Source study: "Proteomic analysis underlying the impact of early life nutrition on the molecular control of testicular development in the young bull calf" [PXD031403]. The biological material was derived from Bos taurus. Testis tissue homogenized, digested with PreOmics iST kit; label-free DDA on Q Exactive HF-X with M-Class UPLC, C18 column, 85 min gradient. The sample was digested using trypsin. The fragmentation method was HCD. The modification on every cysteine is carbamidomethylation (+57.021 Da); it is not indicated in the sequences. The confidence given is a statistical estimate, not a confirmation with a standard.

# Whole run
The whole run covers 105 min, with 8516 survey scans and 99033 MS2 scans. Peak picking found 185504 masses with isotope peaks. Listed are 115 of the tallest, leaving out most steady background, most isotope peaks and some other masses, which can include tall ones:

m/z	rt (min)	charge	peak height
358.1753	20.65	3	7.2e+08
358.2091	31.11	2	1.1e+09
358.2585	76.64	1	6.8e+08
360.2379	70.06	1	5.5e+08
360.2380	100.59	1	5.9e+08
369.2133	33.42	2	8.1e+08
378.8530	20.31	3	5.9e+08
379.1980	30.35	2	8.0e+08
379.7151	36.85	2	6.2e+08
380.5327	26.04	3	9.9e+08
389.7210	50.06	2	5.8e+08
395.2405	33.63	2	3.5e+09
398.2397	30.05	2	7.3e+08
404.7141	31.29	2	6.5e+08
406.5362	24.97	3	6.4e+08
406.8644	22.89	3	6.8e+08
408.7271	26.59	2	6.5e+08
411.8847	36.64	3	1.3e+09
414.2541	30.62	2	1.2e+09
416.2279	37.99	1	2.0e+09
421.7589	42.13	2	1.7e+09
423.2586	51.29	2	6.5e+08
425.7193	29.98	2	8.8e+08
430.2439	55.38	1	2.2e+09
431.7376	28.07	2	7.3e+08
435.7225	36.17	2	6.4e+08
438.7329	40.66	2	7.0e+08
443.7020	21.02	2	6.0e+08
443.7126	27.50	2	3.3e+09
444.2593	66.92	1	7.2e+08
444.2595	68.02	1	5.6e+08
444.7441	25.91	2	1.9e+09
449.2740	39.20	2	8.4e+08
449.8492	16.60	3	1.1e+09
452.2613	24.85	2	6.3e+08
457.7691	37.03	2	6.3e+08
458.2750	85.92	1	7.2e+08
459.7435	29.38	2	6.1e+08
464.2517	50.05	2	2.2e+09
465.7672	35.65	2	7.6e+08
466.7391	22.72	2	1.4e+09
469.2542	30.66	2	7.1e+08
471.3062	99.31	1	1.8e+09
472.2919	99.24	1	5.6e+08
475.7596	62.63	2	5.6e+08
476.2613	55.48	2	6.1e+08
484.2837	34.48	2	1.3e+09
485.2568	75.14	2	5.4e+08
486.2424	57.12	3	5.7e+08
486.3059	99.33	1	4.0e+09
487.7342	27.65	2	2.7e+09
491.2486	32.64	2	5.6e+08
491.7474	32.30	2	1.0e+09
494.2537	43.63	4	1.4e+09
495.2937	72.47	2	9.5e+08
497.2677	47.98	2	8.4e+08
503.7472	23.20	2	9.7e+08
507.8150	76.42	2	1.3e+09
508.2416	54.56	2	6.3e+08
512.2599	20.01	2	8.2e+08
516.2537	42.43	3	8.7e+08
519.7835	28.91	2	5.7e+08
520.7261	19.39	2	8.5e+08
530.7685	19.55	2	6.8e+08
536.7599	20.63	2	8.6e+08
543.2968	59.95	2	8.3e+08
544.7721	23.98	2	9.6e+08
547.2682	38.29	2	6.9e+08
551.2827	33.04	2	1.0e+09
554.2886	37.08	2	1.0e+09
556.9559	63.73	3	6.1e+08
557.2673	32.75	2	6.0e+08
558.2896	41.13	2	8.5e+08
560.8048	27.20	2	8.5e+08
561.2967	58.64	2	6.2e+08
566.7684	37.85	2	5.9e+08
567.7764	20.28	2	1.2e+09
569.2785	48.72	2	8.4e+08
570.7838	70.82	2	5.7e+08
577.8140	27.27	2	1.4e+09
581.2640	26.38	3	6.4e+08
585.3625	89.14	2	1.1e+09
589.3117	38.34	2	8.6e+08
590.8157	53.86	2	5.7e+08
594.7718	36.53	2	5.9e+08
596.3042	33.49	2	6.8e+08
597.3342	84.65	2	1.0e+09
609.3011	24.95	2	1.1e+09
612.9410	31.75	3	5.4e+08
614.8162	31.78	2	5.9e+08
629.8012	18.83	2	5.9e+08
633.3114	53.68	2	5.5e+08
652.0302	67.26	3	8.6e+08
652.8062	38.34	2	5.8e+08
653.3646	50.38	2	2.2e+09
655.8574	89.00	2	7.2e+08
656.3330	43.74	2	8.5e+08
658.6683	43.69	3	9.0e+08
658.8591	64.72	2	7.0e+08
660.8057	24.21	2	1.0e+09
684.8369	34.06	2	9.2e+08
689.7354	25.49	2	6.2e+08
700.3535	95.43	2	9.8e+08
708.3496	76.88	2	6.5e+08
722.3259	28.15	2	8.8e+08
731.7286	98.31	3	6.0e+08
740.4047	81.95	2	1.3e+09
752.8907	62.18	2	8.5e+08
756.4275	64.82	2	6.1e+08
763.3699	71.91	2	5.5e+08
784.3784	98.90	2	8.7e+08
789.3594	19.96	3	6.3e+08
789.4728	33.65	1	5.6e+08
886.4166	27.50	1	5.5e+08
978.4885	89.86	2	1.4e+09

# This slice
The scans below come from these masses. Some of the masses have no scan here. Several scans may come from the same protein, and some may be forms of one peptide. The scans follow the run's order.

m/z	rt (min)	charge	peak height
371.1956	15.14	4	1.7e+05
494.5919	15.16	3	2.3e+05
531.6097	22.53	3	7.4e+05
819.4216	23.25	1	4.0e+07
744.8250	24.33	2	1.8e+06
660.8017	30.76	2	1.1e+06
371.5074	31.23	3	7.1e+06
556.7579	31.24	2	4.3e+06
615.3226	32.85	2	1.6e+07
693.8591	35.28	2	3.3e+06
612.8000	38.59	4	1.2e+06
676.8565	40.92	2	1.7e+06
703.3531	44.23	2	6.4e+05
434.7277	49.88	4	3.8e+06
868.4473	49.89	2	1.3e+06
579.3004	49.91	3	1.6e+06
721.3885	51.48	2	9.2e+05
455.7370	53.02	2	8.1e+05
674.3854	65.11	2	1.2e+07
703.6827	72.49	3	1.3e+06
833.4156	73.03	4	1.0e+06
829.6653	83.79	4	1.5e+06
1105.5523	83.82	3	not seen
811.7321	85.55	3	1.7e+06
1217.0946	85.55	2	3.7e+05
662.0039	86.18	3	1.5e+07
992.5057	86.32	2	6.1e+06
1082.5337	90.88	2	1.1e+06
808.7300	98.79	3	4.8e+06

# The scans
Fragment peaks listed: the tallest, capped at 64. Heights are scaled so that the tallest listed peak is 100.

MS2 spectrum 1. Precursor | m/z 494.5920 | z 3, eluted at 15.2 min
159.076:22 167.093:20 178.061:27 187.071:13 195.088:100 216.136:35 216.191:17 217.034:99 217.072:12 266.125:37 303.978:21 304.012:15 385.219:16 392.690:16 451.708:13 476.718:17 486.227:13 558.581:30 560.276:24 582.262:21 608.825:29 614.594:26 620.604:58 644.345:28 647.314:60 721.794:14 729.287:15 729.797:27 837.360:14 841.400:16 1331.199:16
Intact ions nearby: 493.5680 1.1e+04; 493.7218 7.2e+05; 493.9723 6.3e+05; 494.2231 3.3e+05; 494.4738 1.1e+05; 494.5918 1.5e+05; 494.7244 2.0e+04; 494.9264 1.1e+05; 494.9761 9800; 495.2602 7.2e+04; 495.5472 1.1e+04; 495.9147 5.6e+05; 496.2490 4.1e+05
Labelled peaks:
385.219 → y3+ +THK
608.825 → y10++
644.345 → y11++ +A
195.088 → b2+ +GH
266.125 → b3+ +A
167.093 → a2+
Call: GHAPVEQQHITHK
Probability: 0.90
Close rivals: none

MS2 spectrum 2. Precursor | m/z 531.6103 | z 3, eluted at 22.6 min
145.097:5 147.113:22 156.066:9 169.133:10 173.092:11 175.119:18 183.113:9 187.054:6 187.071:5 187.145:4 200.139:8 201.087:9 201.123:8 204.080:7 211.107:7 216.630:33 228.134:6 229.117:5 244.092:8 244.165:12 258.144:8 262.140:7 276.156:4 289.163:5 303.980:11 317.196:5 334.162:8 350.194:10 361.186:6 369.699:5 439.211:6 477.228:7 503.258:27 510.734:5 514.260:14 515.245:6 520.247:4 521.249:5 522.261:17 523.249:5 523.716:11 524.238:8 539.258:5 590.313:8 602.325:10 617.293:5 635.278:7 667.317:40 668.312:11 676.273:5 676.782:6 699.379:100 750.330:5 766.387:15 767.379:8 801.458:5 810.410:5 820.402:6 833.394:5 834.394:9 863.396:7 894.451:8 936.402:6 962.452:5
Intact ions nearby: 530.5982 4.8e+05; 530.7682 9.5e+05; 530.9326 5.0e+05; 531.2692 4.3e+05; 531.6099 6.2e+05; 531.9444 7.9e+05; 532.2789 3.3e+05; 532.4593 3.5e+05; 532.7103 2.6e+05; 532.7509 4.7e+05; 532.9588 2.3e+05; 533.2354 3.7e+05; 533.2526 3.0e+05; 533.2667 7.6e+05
Labelled peaks:
175.119 → y1+ +R
317.196 → y3+ +AA
503.258 → y5+ +GE
602.325 → y6+ +V
699.379 → y7+ +P
350.194 → y7++
173.092 → b2+ +TA
539.258 → b6+
667.317 → b7+ +Q
334.162 → b7++
766.387 → b8+ +V
894.451 → b9+ +Q
810.410 → y8-NH3+
521.249 → b6-H2O+
439.211 → b9-NH3++
145.097 → a2+
187.071 → internal GE
200.139 → internal QV-CO
201.087 → internal EA
228.134 → internal QV
Call: TAAHSAQVQPVGEAAR
Probability: 0.99
Close rivals: none

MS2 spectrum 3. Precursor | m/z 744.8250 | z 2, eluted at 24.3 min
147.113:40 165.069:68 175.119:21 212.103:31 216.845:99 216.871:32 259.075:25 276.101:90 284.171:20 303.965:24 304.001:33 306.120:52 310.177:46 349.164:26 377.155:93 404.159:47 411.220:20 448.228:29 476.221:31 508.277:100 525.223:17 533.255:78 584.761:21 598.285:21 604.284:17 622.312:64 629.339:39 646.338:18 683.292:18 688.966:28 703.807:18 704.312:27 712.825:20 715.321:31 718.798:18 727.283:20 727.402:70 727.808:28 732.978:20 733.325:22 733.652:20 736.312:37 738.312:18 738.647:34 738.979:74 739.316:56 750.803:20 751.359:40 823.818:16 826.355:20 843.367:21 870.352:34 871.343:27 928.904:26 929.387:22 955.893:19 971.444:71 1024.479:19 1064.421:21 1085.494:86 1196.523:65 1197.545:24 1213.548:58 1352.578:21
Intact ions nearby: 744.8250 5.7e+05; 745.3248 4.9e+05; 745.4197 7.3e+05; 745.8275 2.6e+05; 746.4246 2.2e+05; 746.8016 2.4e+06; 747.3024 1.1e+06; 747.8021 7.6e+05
Labelled peaks:
147.113 → y1+ +K
310.177 → y2+ +Y
411.220 → y3+ +T
508.277 → y4+ +P
622.312 → y5+ +N
751.359 → y6+ +E
971.444 → y8+ +GY
1085.494 → y9+ +N
1213.548 → y10+ +Q
276.101 → b2+ +M(ox)Q
404.159 → b3+ +Q
1196.523 → y10-NH3+
212.103 → b2-CH4SO+
259.075 → b2-NH3+
712.825 → parent-CH4SO++
736.312 → parent-NH3++
Call: M(ox)QQNGYENPTYK
Probability: 0.99
Close rivals: none

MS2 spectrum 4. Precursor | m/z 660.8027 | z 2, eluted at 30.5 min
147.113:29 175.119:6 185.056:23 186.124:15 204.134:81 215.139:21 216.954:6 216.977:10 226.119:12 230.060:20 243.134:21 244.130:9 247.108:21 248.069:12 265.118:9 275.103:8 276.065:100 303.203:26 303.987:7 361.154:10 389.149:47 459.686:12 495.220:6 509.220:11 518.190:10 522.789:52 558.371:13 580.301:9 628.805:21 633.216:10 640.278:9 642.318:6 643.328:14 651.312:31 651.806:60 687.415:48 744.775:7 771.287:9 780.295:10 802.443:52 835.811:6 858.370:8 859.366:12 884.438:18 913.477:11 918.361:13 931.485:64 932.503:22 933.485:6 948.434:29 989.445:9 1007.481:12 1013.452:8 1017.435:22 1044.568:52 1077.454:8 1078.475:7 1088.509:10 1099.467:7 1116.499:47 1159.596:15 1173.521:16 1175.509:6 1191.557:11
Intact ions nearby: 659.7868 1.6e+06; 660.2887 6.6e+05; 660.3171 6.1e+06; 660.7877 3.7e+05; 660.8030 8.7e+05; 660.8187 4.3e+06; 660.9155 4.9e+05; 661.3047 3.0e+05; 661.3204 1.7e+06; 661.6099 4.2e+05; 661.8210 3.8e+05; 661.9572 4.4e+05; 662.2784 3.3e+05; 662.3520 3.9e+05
Labelled peaks: none
Call: not identified

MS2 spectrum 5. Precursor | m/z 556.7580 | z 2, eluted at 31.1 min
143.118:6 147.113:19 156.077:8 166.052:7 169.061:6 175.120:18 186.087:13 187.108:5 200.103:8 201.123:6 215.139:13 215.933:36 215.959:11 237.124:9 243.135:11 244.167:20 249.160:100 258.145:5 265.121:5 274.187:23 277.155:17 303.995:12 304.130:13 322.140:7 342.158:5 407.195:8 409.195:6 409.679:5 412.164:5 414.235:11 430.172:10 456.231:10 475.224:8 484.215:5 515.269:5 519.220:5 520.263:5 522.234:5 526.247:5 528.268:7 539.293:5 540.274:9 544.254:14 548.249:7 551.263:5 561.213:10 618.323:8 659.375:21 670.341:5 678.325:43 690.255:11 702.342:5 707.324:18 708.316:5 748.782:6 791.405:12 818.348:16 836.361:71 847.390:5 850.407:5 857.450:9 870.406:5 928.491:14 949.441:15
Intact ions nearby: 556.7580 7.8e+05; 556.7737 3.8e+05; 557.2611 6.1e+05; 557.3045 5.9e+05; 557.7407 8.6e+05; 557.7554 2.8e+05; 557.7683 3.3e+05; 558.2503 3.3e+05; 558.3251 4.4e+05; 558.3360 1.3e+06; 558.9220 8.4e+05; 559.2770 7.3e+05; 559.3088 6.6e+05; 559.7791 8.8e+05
Labelled peaks:
147.113 → y1+ +K
407.195 → y3+ +ME
544.254 → y4+ +H
707.324 → y5+ +Y
836.361 → y6+ +E
949.441 → y7+ +I
475.224 → y7++
277.155 → b2+ +YI
258.145 → y2-H2O+
526.247 → y4-H2O+
818.348 → y6-H2O+
409.679 → y6-H2O++
249.160 → a2+
548.249 → parent-NH3++
412.164 → internal EYH-H2O
430.172 → internal EYH
561.213 → internal EYHM
Call: YIEYHMEK
Probability: 0.99
Close rivals: none

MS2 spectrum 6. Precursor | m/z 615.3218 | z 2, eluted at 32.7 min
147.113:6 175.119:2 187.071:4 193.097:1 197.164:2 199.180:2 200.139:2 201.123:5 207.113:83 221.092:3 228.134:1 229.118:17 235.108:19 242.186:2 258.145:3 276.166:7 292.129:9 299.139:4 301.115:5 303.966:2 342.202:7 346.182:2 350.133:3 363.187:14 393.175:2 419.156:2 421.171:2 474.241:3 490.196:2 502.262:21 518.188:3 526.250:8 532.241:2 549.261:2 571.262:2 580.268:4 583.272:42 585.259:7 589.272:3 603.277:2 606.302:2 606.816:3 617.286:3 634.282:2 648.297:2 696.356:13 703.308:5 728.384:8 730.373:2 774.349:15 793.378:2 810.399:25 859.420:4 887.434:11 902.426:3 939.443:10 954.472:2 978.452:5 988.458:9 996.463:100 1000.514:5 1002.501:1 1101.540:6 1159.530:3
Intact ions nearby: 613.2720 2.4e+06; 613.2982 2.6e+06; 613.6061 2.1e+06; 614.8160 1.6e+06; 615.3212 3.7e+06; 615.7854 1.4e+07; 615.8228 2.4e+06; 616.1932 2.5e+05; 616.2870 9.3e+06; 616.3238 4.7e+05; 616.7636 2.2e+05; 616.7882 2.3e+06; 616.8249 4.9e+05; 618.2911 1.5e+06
Labelled peaks:
175.119 → y1+ +R
276.166 → y2+ +T
502.262 → y4+ +PE
617.286 → y5+ +D
730.373 → y6+ +L
859.420 → y7+ +E
988.458 → y8+ +E
1101.540 → y9+ +L
242.186 → b2+ +KL
728.384 → b6+
954.472 → b8+ +PE
Call: KLEELDPETR
Probability: 0.90
Close rivals: none
Probably mixed in: AYGENIGYSEK, charge 2, m/z 615.79; its peaks: y1+ 147.113, b2+ 235.108, b3+ 292.129, y3+ 363.187, b4+ 421.171, y4+ 526.250, y5+ 583.272, b6+ 648.297, y6+ 696.356, y7+ 810.399, y8+ 939.443, y9+ 996.463, y10+ 1159.530

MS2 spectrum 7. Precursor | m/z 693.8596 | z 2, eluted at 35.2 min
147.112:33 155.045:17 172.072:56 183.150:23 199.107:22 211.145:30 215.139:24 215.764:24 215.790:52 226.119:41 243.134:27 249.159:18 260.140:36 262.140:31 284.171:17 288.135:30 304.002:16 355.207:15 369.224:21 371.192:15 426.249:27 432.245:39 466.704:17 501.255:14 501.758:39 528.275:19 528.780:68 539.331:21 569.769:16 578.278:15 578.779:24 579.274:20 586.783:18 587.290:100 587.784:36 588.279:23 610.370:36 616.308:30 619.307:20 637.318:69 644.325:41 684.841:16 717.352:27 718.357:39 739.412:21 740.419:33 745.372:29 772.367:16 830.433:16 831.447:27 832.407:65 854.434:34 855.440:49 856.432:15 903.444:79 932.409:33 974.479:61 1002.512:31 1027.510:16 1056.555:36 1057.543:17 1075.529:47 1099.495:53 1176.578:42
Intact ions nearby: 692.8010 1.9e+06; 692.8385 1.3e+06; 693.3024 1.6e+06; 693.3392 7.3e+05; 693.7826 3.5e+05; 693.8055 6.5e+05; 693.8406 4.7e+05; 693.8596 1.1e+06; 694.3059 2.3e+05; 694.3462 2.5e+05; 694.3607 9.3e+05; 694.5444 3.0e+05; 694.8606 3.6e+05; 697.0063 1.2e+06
Labelled peaks:
147.112 → y1+ +K
262.140 → y2+ +D
432.245 → y4+ +AV
644.325 → y6+ +PD
745.372 → y7+ +T
832.407 → y8+ +S
903.444 → y9+ +A
974.479 → y10+ +A
1075.529 → y11+ +T
1176.578 → y12+ +T
637.318 → y13++ +P
211.145 → b2+ +LP
183.150 → a2+
371.192 → internal PTTA
Call: LPTTAASTPDAVDK
Probability: 0.50
Close rivals: IPTTAASTPDAVDK (0.50)

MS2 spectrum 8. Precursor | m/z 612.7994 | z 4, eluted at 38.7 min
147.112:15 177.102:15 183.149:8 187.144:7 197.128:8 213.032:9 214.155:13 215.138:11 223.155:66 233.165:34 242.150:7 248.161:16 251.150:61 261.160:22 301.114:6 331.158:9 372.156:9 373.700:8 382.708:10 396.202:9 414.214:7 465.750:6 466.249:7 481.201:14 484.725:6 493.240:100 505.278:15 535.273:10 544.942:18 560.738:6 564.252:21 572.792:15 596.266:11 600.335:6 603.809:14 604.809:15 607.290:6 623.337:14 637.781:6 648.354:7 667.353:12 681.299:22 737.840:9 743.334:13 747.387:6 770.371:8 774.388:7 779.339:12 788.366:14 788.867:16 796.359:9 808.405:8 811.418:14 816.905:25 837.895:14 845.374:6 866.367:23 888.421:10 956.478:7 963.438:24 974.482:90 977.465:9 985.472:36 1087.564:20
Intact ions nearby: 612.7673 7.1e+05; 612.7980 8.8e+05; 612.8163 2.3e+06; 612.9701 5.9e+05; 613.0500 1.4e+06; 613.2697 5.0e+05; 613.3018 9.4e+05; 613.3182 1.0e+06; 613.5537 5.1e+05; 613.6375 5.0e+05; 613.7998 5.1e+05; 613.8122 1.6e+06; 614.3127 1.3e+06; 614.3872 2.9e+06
Labelled peaks:
845.374 → y8+
637.781 → y12++
681.299 → y13++ +S
737.840 → y14++ +I
788.366 → y15++ +T
837.895 → y16++ +V
564.252 → b5+
331.158 → b6++ +P
774.388 → b7+ +I
623.337 → b12++
535.273 → b15+++ +DDK
788.867 → y15++ isotope
Call: PHSNQPIVTISADDKDDTANGPR
Probability: 0.90
Close rivals: none

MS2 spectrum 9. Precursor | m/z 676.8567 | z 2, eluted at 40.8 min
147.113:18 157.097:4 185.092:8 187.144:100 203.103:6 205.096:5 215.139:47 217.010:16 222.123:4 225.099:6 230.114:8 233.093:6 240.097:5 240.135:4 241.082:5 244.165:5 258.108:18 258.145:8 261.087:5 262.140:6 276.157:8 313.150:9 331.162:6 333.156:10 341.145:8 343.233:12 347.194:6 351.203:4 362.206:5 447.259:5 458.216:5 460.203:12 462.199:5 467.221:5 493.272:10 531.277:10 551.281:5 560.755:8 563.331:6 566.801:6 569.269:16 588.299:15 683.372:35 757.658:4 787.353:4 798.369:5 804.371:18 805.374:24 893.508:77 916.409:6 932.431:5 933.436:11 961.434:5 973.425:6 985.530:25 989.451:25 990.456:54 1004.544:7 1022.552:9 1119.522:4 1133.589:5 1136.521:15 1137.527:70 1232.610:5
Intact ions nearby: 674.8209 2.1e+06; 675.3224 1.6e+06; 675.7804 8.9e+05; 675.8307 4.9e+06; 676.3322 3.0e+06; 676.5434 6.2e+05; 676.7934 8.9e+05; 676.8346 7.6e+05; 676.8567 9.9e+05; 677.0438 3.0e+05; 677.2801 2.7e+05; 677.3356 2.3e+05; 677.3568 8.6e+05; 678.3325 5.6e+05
Labelled peaks:
147.113 → y1+ +K
343.233 → y3+ +PV
683.372 → y6+ +PQD
893.508 → y8+ +PL
447.259 → y8++
1022.552 → y9+ +E
203.103 → b2+ +TT
331.162 → b3+ +Q
460.203 → b4+ +E
1004.544 → y9-H2O+
1133.589 → y10-NH3+
566.801 → y10-H2O++
185.092 → b2-H2O+
313.150 → b3-H2O+
341.145 → internal PQD
551.281 → internal PLPQD
Call: TTQEPLPQDPVK
Probability: 0.99
Close rivals: none
Probably mixed in: TLFGQESGPSAEK, charge 2, m/z 675.83; its peaks: b2+ 215.139, y2+ 276.157, y3+ 347.194, b3+ 362.206, y5+ 531.277, y6+ 588.299, y8+ 804.371, y9+ 932.431, y10+ 989.451, y11+ 1136.521

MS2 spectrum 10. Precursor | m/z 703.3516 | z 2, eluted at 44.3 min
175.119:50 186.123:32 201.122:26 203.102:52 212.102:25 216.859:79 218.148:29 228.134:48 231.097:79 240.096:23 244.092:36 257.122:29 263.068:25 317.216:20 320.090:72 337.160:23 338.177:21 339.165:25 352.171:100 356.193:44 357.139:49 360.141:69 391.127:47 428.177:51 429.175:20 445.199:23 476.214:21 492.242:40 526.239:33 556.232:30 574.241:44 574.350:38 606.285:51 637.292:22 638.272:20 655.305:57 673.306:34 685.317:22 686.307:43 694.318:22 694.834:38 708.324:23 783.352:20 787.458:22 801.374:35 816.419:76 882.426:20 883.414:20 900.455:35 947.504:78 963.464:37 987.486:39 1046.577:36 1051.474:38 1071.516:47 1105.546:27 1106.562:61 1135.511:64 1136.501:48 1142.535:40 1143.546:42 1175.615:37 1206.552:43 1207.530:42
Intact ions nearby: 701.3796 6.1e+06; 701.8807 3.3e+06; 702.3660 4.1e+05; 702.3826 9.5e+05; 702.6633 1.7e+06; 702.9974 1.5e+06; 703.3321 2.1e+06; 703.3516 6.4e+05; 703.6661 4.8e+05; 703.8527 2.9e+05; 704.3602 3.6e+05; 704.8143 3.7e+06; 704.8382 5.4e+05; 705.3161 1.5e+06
Labelled peaks:
218.148 → y2+ +AK
317.216 → y3+ +V
574.350 → y6+ +SAV
787.458 → y8+ +NV
947.504 → y9+ +C
1046.577 → y10+ +V
1175.615 → y11+ +E
231.097 → b2+ +TE
360.141 → b3+ +E
201.122 → y2-NH3+
203.102 → a2+
694.834 → parent-NH3++
Call: TEEVCNVSAVVAK
Probability: 0.99
Close rivals: none

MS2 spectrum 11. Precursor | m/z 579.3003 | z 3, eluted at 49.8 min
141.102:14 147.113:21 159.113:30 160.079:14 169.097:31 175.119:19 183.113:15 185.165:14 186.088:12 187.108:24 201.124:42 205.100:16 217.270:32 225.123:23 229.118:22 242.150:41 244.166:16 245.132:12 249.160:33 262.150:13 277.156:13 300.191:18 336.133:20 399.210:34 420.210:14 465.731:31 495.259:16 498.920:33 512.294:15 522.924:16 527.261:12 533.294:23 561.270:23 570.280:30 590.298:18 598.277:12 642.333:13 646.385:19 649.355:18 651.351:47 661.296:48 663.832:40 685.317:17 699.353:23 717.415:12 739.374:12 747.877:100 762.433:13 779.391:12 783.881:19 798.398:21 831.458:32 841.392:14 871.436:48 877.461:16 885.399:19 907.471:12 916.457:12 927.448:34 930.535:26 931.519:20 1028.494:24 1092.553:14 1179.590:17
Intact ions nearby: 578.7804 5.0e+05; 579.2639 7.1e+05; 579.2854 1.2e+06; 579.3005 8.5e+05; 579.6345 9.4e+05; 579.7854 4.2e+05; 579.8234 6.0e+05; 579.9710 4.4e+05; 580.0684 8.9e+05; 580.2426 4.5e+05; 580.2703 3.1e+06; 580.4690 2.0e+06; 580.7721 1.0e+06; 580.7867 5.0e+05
Labelled peaks:
175.119 → y1+ +R
262.150 → y2+ +S
399.210 → y3+ +H
512.294 → y4+ +I
649.355 → y5+ +H
762.433 → y6+ +L
877.461 → y7+ +D
1092.553 → y9+ +SQ
1179.590 → y10+ +S
590.298 → y10++
663.832 → y11++ +F
699.353 → y12++ +A
747.877 → y13++ +P
498.920 → y13+++
242.150 → b2+ +LQ
225.123 → b2-NH3+
Call: LQPAFSSQDLHIHSR
Probability: 0.99
Close rivals: none
Probably mixed in: EVVNAIIESGK, charge 2, m/z 579.82; its peaks: y1+ 147.113, b2+ 229.118, y4+ 420.210, y5+ 533.294, y7+ 717.415, y8+ 831.458

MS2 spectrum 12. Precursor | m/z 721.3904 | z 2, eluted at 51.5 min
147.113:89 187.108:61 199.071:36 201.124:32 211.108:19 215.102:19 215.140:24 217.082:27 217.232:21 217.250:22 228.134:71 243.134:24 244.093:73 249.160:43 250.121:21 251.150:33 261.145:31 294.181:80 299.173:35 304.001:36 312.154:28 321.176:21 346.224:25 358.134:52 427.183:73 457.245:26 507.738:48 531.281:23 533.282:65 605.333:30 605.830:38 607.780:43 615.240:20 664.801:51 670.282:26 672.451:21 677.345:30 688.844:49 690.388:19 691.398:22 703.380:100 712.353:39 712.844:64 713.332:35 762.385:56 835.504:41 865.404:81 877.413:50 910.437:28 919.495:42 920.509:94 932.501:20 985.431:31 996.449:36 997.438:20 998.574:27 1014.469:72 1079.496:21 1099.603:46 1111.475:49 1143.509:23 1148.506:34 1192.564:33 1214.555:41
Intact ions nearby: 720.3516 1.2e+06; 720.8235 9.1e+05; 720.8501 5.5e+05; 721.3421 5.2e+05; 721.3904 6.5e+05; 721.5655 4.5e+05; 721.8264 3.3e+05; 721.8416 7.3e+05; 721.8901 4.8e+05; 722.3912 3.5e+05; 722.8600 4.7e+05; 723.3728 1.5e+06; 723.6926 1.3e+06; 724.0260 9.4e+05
Labelled peaks:
147.113 → y1+ +K
672.451 → y6+
835.504 → y7+ +Y
998.574 → y8+ +Y
1099.603 → y9+ +T
215.102 → b2+ +DV
605.333 → y10-H2O++
605.830 → y10-NH3++
427.183 → b4-NH3+
187.108 → a2+
Call: DVQTYYGQVLKK
Probability: 0.80
Close rivals: anything else (0.20)
Probably mixed in: ESIDMGMNSSKIE, charge 2, m/z 720.82; its peaks: b2+ 217.082, y2+ 261.145, y6+ 677.345, y8+ 865.404, y9+ 996.449, y10+ 1111.475

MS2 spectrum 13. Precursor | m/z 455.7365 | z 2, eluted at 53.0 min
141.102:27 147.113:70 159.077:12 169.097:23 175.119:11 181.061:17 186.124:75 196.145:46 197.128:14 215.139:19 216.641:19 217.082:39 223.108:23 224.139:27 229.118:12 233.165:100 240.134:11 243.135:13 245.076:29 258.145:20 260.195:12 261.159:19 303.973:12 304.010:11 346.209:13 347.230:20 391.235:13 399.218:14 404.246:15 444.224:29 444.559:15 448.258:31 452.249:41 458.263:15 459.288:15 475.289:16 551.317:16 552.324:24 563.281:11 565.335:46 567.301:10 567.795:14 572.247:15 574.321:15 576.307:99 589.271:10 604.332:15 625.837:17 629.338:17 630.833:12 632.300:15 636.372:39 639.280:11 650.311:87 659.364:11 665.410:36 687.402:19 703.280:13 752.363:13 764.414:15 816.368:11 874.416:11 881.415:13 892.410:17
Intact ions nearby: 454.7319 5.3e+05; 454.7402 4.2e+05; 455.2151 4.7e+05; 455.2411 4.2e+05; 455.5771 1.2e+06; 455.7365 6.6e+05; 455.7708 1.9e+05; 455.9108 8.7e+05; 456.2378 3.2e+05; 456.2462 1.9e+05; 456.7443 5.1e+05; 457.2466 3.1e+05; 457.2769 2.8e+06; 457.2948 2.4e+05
Labelled peaks:
147.113 → y1+ +K
391.235 → y3+ +PF
448.258 → y4+ +G
563.281 → y5+ +N(deam)
650.311 → y6+ +S
261.159 → b2+ +FI
632.300 → y6-H2O+
233.165 → a2+
Call: FISN(deam)GPFK
Probability: 0.99
Close rivals: none

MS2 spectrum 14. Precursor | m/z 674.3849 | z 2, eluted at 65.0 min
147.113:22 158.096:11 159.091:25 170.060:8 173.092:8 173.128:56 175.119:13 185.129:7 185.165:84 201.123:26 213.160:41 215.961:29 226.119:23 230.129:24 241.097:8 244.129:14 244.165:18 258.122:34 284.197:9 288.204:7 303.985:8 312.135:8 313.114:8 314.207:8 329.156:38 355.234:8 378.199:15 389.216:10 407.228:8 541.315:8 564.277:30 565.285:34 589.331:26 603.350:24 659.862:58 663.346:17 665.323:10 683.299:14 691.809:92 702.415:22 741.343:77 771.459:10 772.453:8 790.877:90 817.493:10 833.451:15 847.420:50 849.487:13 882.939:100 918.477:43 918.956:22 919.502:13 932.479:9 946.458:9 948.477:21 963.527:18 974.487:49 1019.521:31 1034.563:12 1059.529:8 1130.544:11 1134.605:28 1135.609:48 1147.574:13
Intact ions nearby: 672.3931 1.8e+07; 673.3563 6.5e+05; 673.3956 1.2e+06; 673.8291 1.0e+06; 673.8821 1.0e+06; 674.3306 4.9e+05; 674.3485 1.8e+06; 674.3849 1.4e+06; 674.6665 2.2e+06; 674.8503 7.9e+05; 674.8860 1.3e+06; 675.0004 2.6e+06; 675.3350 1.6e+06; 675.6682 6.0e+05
Labelled peaks:
147.113 → y1+ +K
389.216 → y3+ +QN
589.331 → y5+ +TV
702.415 → y6+ +I
849.487 → y7+ +F
963.527 → y8+ +N
1034.563 → y9+ +A
1135.609 → y10+ +T
213.160 → b2+ +LV
314.207 → b3+ +T
244.129 → y2-NH3+
185.165 → a2+
Call: LVTANFITVQNK
Probability: 0.99
Close rivals: none
Probably mixed in: SIQADGLVWGSSK, charge 2, m/z 674.35; its peaks: b2+ 201.123, y4+ 378.199, y5+ 564.277, y6+ 663.346, y8+ 833.451, y9+ 948.477, y10+ 1019.521, y11+ 1147.574

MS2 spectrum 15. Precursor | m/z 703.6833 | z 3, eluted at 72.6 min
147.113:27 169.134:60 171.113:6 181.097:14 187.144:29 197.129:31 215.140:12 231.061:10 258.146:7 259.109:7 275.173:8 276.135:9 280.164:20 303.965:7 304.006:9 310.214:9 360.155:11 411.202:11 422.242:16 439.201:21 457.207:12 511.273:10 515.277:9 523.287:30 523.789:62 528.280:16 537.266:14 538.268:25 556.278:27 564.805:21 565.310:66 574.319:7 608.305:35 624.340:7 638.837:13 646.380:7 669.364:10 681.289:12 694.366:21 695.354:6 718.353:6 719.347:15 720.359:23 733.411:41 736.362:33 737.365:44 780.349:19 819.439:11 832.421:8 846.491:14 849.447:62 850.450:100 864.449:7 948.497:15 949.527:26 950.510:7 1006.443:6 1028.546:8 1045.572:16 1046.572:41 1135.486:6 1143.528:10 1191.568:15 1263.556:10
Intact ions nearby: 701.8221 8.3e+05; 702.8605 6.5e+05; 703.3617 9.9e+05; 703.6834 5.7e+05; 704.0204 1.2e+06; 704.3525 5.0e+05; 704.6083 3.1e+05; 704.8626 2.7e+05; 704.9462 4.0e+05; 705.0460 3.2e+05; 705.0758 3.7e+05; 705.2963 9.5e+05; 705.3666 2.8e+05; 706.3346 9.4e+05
Labelled peaks:
147.113 → y1+ +K
646.380 → y6+
733.411 → y7+ +S
846.491 → y8+ +I
231.061 → b2+ +DD
681.289 → b6+
780.349 → b7+ +V
439.201 → b8++ +P
1006.443 → b9+ +E
1135.486 → b10+ +E
1263.556 → b11+ +Q
608.305 → y11-NH3++
Call: DDAEIHVPEEQISGDLITK
Probability: 0.99
Close rivals: none

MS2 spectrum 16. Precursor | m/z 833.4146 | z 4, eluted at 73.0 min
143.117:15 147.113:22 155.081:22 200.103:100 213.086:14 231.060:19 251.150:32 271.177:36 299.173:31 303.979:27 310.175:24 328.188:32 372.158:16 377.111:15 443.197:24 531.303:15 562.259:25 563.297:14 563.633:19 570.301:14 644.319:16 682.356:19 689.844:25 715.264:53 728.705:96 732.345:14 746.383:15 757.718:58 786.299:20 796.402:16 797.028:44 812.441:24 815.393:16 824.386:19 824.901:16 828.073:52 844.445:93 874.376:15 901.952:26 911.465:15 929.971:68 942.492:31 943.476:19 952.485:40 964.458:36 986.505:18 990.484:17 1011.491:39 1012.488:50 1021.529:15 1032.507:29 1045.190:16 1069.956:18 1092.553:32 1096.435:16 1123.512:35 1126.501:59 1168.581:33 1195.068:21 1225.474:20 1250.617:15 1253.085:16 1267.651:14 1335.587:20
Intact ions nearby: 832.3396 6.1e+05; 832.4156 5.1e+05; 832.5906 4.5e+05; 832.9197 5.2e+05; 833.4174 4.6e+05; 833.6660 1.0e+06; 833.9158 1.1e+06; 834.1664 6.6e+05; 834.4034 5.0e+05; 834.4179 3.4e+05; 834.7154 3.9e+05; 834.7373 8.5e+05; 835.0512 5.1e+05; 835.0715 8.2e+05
Labelled peaks:
147.113 → y1+ +K
310.175 → y2+ +Y
911.465 → y8+
1250.617 → y11+ +TTH
682.356 → y12++ +L
746.383 → y13++ +Q
844.445 → y15++ +PV
563.297 → y15+++
901.952 → y16++ +D
952.485 → y17++ +T
1032.507 → y18++ +C
1195.068 → y21++ +PEV
1011.491 → y27+++
200.103 → b3+ +GAA
299.173 → b4+ +V
942.492 → b10+
1168.581 → b12+ +PE
1267.651 → b13+ +V
812.441 → y15-CH4SO++
943.476 → y17-H2O++
1021.529 → b11-H2O+
271.177 → a4+
377.111 → internal CTD
563.633 → y15+++ isotope
Call: GAAVGETLKDPEVCTDPVQLTTHAM(ox)GVNIYK
Probability: 0.90
Close rivals: none

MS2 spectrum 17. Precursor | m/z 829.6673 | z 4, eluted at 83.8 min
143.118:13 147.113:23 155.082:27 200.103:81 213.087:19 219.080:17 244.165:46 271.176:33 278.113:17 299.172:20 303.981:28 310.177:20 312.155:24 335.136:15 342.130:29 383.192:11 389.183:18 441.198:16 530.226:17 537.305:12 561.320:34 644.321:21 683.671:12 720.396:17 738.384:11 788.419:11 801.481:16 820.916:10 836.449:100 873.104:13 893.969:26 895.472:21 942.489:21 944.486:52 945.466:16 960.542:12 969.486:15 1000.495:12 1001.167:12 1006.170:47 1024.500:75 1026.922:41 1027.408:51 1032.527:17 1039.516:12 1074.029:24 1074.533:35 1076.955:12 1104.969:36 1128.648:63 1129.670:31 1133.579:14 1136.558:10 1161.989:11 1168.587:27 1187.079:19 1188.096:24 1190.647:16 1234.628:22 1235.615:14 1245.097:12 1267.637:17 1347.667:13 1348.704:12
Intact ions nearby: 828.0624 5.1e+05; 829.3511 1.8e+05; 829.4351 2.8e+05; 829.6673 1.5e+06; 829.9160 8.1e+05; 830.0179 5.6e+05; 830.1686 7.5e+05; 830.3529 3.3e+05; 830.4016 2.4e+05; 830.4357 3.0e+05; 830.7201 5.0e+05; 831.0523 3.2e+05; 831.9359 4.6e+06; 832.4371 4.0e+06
Labelled peaks:
147.113 → y1+ +K
310.177 → y2+ +Y
537.305 → y4+ +NI
895.472 → y8+
1032.527 → y9+ +H
1133.579 → y10+ +T
1234.628 → y11+ +T
738.384 → y13++ +QL
836.449 → y15++ +PV
893.969 → y16++ +D
944.486 → y17++ +T
1024.500 → y18++ +C
1074.029 → y19++ +V
1187.079 → y21++ +PE
1006.170 → y27+++
200.103 → b3+ +GAA
299.172 → b4+ +V
942.489 → b10+
1168.587 → b12+ +PE
271.176 → a4+
213.087 → internal DP
312.155 → internal DPV
342.130 → internal DPE
441.198 → internal DPEV
1074.533 → y19++ isotope
Call: GAAVGETLKDPEVCTDPVQLTTHAMGVNIYK selected as M+1
Probability: 0.99
Close rivals: none

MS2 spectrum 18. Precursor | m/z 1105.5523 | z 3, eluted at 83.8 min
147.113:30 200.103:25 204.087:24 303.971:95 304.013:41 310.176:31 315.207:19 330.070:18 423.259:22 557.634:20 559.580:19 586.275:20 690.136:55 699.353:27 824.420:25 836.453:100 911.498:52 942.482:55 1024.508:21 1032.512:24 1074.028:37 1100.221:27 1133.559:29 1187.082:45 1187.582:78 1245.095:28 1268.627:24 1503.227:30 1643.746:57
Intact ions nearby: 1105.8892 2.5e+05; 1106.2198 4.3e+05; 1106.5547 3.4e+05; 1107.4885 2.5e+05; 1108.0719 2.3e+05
Compared with scan 16, the neutral mass is about 15.99 Da lighter. Recurring here: scan 16's b3+, b10+, y1+ and y2+. Shifted by that mass, divided by the ion's charge: scan 16's y15++ to 836.453, y18++ to 1024.508, y21++ to 1187.082.
Labelled peaks:
147.113 → y1+ +K
310.176 → y2+ +Y
423.259 → y3+ +I
824.420 → y7+
1032.512 → y9+ +HA
1133.559 → y10+ +T
836.453 → y15++
1024.508 → y18++ +CTD
1074.028 → y19++ +V
1187.082 → y21++ +PE
200.103 → b3+ +GAA
586.275 → b7+
699.353 → b8+ +L
942.482 → b10+ +KD
1643.746 → b16+
1503.227 → b29++
1187.582 → y21++ isotope
Call: GAAVGETLKDPEVCTDPVQLTTHAMGVNIYK
Probability: 0.90
Close rivals: none

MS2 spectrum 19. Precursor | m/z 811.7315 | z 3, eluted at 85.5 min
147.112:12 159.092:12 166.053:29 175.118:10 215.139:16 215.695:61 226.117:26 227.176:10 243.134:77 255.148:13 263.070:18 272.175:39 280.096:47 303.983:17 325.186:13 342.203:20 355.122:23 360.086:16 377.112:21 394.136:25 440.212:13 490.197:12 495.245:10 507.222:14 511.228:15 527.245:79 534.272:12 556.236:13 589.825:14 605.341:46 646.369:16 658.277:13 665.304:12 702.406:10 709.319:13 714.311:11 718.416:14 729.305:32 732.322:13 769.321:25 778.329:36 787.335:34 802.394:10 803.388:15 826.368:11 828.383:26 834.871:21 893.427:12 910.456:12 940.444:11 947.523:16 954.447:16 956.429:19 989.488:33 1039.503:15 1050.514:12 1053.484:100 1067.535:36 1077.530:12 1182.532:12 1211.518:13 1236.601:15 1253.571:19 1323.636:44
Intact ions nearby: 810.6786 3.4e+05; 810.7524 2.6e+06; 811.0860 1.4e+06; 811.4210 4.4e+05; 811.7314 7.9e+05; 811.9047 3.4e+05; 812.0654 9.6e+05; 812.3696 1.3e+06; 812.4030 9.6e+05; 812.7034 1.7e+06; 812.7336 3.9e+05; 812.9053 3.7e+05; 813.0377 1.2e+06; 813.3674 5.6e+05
Labelled peaks:
147.112 → y1+ +K
511.228 → y4+ +FCG
658.277 → y5+ +M(ox)
729.305 → y6+ +A
828.383 → y7+ +V
956.429 → y8+ +Q
1053.484 → y9+ +P
527.245 → y9++
1182.532 → y10+ +E
1253.571 → y11+ +A
243.134 → b2+ +LE
342.203 → b3+ +V
954.447 → b10+
1067.535 → b11+ +L
665.304 → y6-CH4SO+
989.488 → y9-CH4SO+
495.245 → y9-CH4SO++
1050.514 → b11-NH3+
215.139 → a2+
325.186 → internal PQV
556.236 → internal PTDGNA
Call: LEVPTDGNAGLLAEPQVAM(ox)FCGK
Probability: 0.99
Close rivals: none

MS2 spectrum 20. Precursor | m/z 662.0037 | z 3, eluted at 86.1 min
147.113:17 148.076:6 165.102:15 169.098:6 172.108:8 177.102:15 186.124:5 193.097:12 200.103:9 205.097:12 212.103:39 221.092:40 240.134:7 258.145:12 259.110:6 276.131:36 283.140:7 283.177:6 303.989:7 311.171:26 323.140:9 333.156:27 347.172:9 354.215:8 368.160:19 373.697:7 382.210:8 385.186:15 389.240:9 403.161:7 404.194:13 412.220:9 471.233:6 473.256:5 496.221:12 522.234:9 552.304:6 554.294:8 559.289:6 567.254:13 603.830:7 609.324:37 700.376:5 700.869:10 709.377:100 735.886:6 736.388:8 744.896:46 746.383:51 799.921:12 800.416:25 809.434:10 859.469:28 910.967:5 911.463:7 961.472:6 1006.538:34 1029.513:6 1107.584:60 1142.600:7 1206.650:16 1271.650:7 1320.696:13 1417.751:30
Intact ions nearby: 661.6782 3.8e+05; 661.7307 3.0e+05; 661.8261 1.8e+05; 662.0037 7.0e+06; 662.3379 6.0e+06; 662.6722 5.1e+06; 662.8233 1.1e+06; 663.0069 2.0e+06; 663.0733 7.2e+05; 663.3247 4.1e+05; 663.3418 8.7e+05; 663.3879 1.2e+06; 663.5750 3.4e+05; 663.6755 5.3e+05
Labelled peaks:
147.113 → y1+ +K
389.240 → y3+ +IE
552.304 → y4+ +Y
609.324 → y5+ +G
746.383 → y6+ +H
373.697 → y6++
859.469 → y7+ +I
1006.538 → y8+ +F
1107.584 → y9+ +T
554.294 → y9++
1206.650 → y10+ +V
603.830 → y10++
1320.696 → y11+ +N
1417.751 → y12+ +P
709.377 → y12++
744.896 → y13++ +A
910.967 → y16++ +GFQ
221.092 → b2+ +YG
368.160 → b3+ +F
496.221 → b4+ +Q
567.254 → b5+ +A
258.145 → y2-H2O+
700.376 → y12-H2O++
700.869 → y12-NH3++
735.886 → y13-H2O++
736.388 → y13-NH3++
799.921 → y14-H2O++
800.416 → y14-NH3++
193.097 → a2+
169.098 → internal AP
172.108 → internal QA-CO
177.102 → internal GF-CO
200.103 → internal QA
205.097 → internal GF
212.103 → internal PN
283.140 → internal APN
311.171 → internal PNV
333.156 → internal GFQ
347.172 → internal FQA
382.210 → internal APNV
404.194 → internal GFQA
412.220 → internal PNVT
471.233 → internal IHGY
559.289 → internal PNVTF
911.463 → y16++ isotope
Call: YGFQAPNVTFIHGYIEK
Probability: 0.99
Close rivals: none

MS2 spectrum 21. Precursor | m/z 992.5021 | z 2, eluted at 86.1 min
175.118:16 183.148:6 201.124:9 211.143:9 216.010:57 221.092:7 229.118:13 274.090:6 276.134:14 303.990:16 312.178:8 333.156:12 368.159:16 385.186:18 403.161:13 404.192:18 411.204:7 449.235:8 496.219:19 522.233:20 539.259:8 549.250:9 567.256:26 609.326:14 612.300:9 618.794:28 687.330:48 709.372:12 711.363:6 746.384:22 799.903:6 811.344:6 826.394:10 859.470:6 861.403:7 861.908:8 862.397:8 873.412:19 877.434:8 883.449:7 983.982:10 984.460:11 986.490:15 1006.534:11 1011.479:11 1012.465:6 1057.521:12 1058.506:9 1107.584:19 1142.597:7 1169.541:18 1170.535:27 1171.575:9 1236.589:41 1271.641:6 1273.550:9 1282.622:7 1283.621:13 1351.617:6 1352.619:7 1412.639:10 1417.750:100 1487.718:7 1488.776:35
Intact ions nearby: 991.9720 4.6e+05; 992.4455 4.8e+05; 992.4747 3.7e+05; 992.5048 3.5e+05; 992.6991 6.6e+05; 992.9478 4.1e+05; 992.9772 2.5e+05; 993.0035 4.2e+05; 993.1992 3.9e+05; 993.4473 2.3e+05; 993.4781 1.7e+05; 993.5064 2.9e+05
The same neutral mass as scan 20, at another charge and at about the same time. Shared peaks include scan 20's b5+, y5+, y6+, y7+, y8+, y9+, y12+ and y12++.
Labelled peaks:
609.326 → y5+
746.384 → y6+ +H
859.470 → y7+ +I
1006.534 → y8+ +F
1107.584 → y9+ +T
1417.750 → y12+ +PNV
709.372 → y12++
1488.776 → y13+ +A
221.092 → b2+ +YG
368.159 → b3+ +F
496.219 → b4+ +Q
567.256 → b5+ +A
549.250 → b5-H2O+
539.259 → a5+
983.982 → parent-NH3++
333.156 → internal GFQ
404.192 → internal GFQA
Call: YGFQAPNVTFIHGYIEK
Probability: 0.99
Close rivals: none

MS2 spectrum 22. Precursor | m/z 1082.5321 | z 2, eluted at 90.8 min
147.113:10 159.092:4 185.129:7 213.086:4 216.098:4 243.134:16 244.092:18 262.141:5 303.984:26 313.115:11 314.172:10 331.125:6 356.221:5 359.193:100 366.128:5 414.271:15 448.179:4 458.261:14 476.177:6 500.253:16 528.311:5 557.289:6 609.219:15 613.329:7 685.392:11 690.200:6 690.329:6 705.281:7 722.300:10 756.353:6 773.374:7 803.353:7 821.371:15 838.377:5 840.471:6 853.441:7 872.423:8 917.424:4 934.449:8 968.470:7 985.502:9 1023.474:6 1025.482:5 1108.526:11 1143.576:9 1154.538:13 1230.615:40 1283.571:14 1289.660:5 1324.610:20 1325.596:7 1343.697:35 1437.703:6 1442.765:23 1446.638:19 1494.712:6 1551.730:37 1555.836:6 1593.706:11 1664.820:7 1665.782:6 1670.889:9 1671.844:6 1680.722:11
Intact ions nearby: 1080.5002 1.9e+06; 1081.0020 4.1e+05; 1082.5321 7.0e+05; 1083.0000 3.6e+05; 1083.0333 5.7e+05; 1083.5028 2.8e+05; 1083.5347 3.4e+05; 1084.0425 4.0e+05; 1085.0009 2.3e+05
Labelled peaks:
147.113 → y1+ +K
262.141 → y2+ +D
359.193 → y3+ +P
458.261 → y4+ +V
685.392 → y6+ +NL
1143.576 → y10+
1230.615 → y11+ +S
1343.697 → y12+ +I
1442.765 → y13+ +V
1555.836 → y14+ +I
1670.889 → y15+ +D
244.092 → b2+ +NE
331.125 → b3+ +S
609.219 → b5+ +YD
722.300 → b6+ +I
821.371 → b7+ +V
934.449 → b8+ +I
1593.706 → b14+
313.115 → b3-H2O+
476.177 → b4-H2O+
705.281 → b6-NH3+
803.353 → b7-H2O+
917.424 → b8-NH3+
216.098 → a2+
185.129 → internal AI
213.086 → internal PD
366.128 → internal SYD
Call: NESYDIVISNCAINLVPDK
Probability: 0.99
Close rivals: none

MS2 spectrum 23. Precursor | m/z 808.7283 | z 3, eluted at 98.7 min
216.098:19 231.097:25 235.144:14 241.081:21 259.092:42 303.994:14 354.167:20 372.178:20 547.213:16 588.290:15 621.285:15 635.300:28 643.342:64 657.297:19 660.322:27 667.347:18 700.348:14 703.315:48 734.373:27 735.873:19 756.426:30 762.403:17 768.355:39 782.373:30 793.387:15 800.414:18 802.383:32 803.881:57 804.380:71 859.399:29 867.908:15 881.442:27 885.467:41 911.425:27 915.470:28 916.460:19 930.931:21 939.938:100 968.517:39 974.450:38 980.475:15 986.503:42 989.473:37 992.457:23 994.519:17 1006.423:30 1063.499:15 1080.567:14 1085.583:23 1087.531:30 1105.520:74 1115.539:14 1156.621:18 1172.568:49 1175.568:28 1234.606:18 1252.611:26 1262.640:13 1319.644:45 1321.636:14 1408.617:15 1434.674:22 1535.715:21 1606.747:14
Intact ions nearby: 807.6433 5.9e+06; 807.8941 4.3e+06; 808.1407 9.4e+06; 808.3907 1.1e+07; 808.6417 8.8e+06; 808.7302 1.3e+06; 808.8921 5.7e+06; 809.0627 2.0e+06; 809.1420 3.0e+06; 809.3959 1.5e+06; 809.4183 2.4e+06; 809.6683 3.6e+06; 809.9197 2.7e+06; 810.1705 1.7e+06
Labelled peaks:
643.342 → y5+
756.426 → y6+ +L
885.467 → y7+ +E
1085.583 → y9+ +SL
1156.621 → y10+ +A
1115.539 → y19++
657.297 → b6+
1006.423 → b9+ +FSD
939.938 → b17++
1408.617 → b13-H2O+
930.931 → b17-H2O++
354.167 → internal EEI-H2O
372.178 → internal EEI
Call: HGGELYFSDVYASLELPEEIR
Probability: 0.99
Close rivals: none

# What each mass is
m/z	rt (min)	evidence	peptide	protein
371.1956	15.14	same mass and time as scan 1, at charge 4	GHAPVEQQHITHK	CACHD1
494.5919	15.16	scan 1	GHAPVEQQHITHK	CACHD1
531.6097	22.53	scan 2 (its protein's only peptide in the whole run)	TAAHSAQVQPVGEAAR	UPF0488 protein C8orf33 homolog (Q2KID8) (rests on one peptide)
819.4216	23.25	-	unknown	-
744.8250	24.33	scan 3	M(ox)QQNGYENPTYK	APP
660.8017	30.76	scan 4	unknown	-
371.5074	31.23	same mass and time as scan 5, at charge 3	YIEYHMEK	AS3MT
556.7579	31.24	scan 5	YIEYHMEK	AS3MT
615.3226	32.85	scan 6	KLEELDPETR	MRPL54
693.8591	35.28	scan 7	LPTTAASTPDAVDK (I or L uncertain)	APP
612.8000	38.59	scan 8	PHSNQPIVTISADDKDDTANGPR	CDH11
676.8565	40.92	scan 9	TTQEPLPQDPVK	APP
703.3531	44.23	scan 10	TEEVCNVSAVVAK	DENND4C
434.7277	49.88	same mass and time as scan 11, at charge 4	LQPAFSSQDLHIHSR	ADGRG1
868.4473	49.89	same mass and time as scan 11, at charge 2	LQPAFSSQDLHIHSR	ADGRG1
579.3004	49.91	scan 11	LQPAFSSQDLHIHSR	ADGRG1
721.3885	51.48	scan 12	DVQTYYGQVLKK (uncertain)	AS3MT, if the peptide is right
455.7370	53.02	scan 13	FISN(deam)GPFK	CDH11
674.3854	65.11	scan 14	LVTANFITVQNK	AS3MT
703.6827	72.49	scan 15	DDAEIHVPEEQISGDLITK	DENND4C
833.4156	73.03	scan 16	GAAVGETLKDPEVCTDPVQLTTHAM(ox)GVNIYK	MRPL54
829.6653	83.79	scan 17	GAAVGETLKDPEVCTDPVQLTTHAMGVNIYK selected as M+1	MRPL54
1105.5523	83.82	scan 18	GAAVGETLKDPEVCTDPVQLTTHAMGVNIYK	MRPL54
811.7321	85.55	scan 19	LEVPTDGNAGLLAEPQVAM(ox)FCGK	APP
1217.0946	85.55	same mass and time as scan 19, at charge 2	LEVPTDGNAGLLAEPQVAM(ox)FCGK	APP
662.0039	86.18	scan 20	YGFQAPNVTFIHGYIEK	AS3MT
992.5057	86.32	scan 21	YGFQAPNVTFIHGYIEK	AS3MT
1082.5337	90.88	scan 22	NESYDIVISNCAINLVPDK	AS3MT
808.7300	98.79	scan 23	HGGELYFSDVYASLELPEEIR	AS3MT

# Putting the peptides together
- Scans 3, 7, 9 and 19: 4 peptides of Amyloid-beta A4 protein (APP, A0A3Q1LUG2). These scans cover residues 18-40, 352-377 and 752-763 of its 770 residues.
- Scans 5, 14, 20, 21, 22 and 23: 5 peptides of Arsenite methyltransferase (AS3MT, Q58DQ0). These scans cover residues 114-138, 146-164, 177-197 and 230-241 of its 374 residues. Scan 12 may belong here too.
- Scans 6, 16, 17 and 18: 2 peptides of Large ribosomal subunit protein mL54 (MRPL54, F1N148). These scans cover residues 49-79 and 106-115 of its 138 residues.
- Scans 8 and 13: 2 peptides of Cadherin 11 (CDH11, A2VDQ6). These scans cover residues 358-365 and 504-526 of its 796 residues.
- Scans 10 and 15: 2 peptides of DENN domain containing 4C (DENND4C, F1N032). These scans cover residues 976-1007 of its 1949 residues.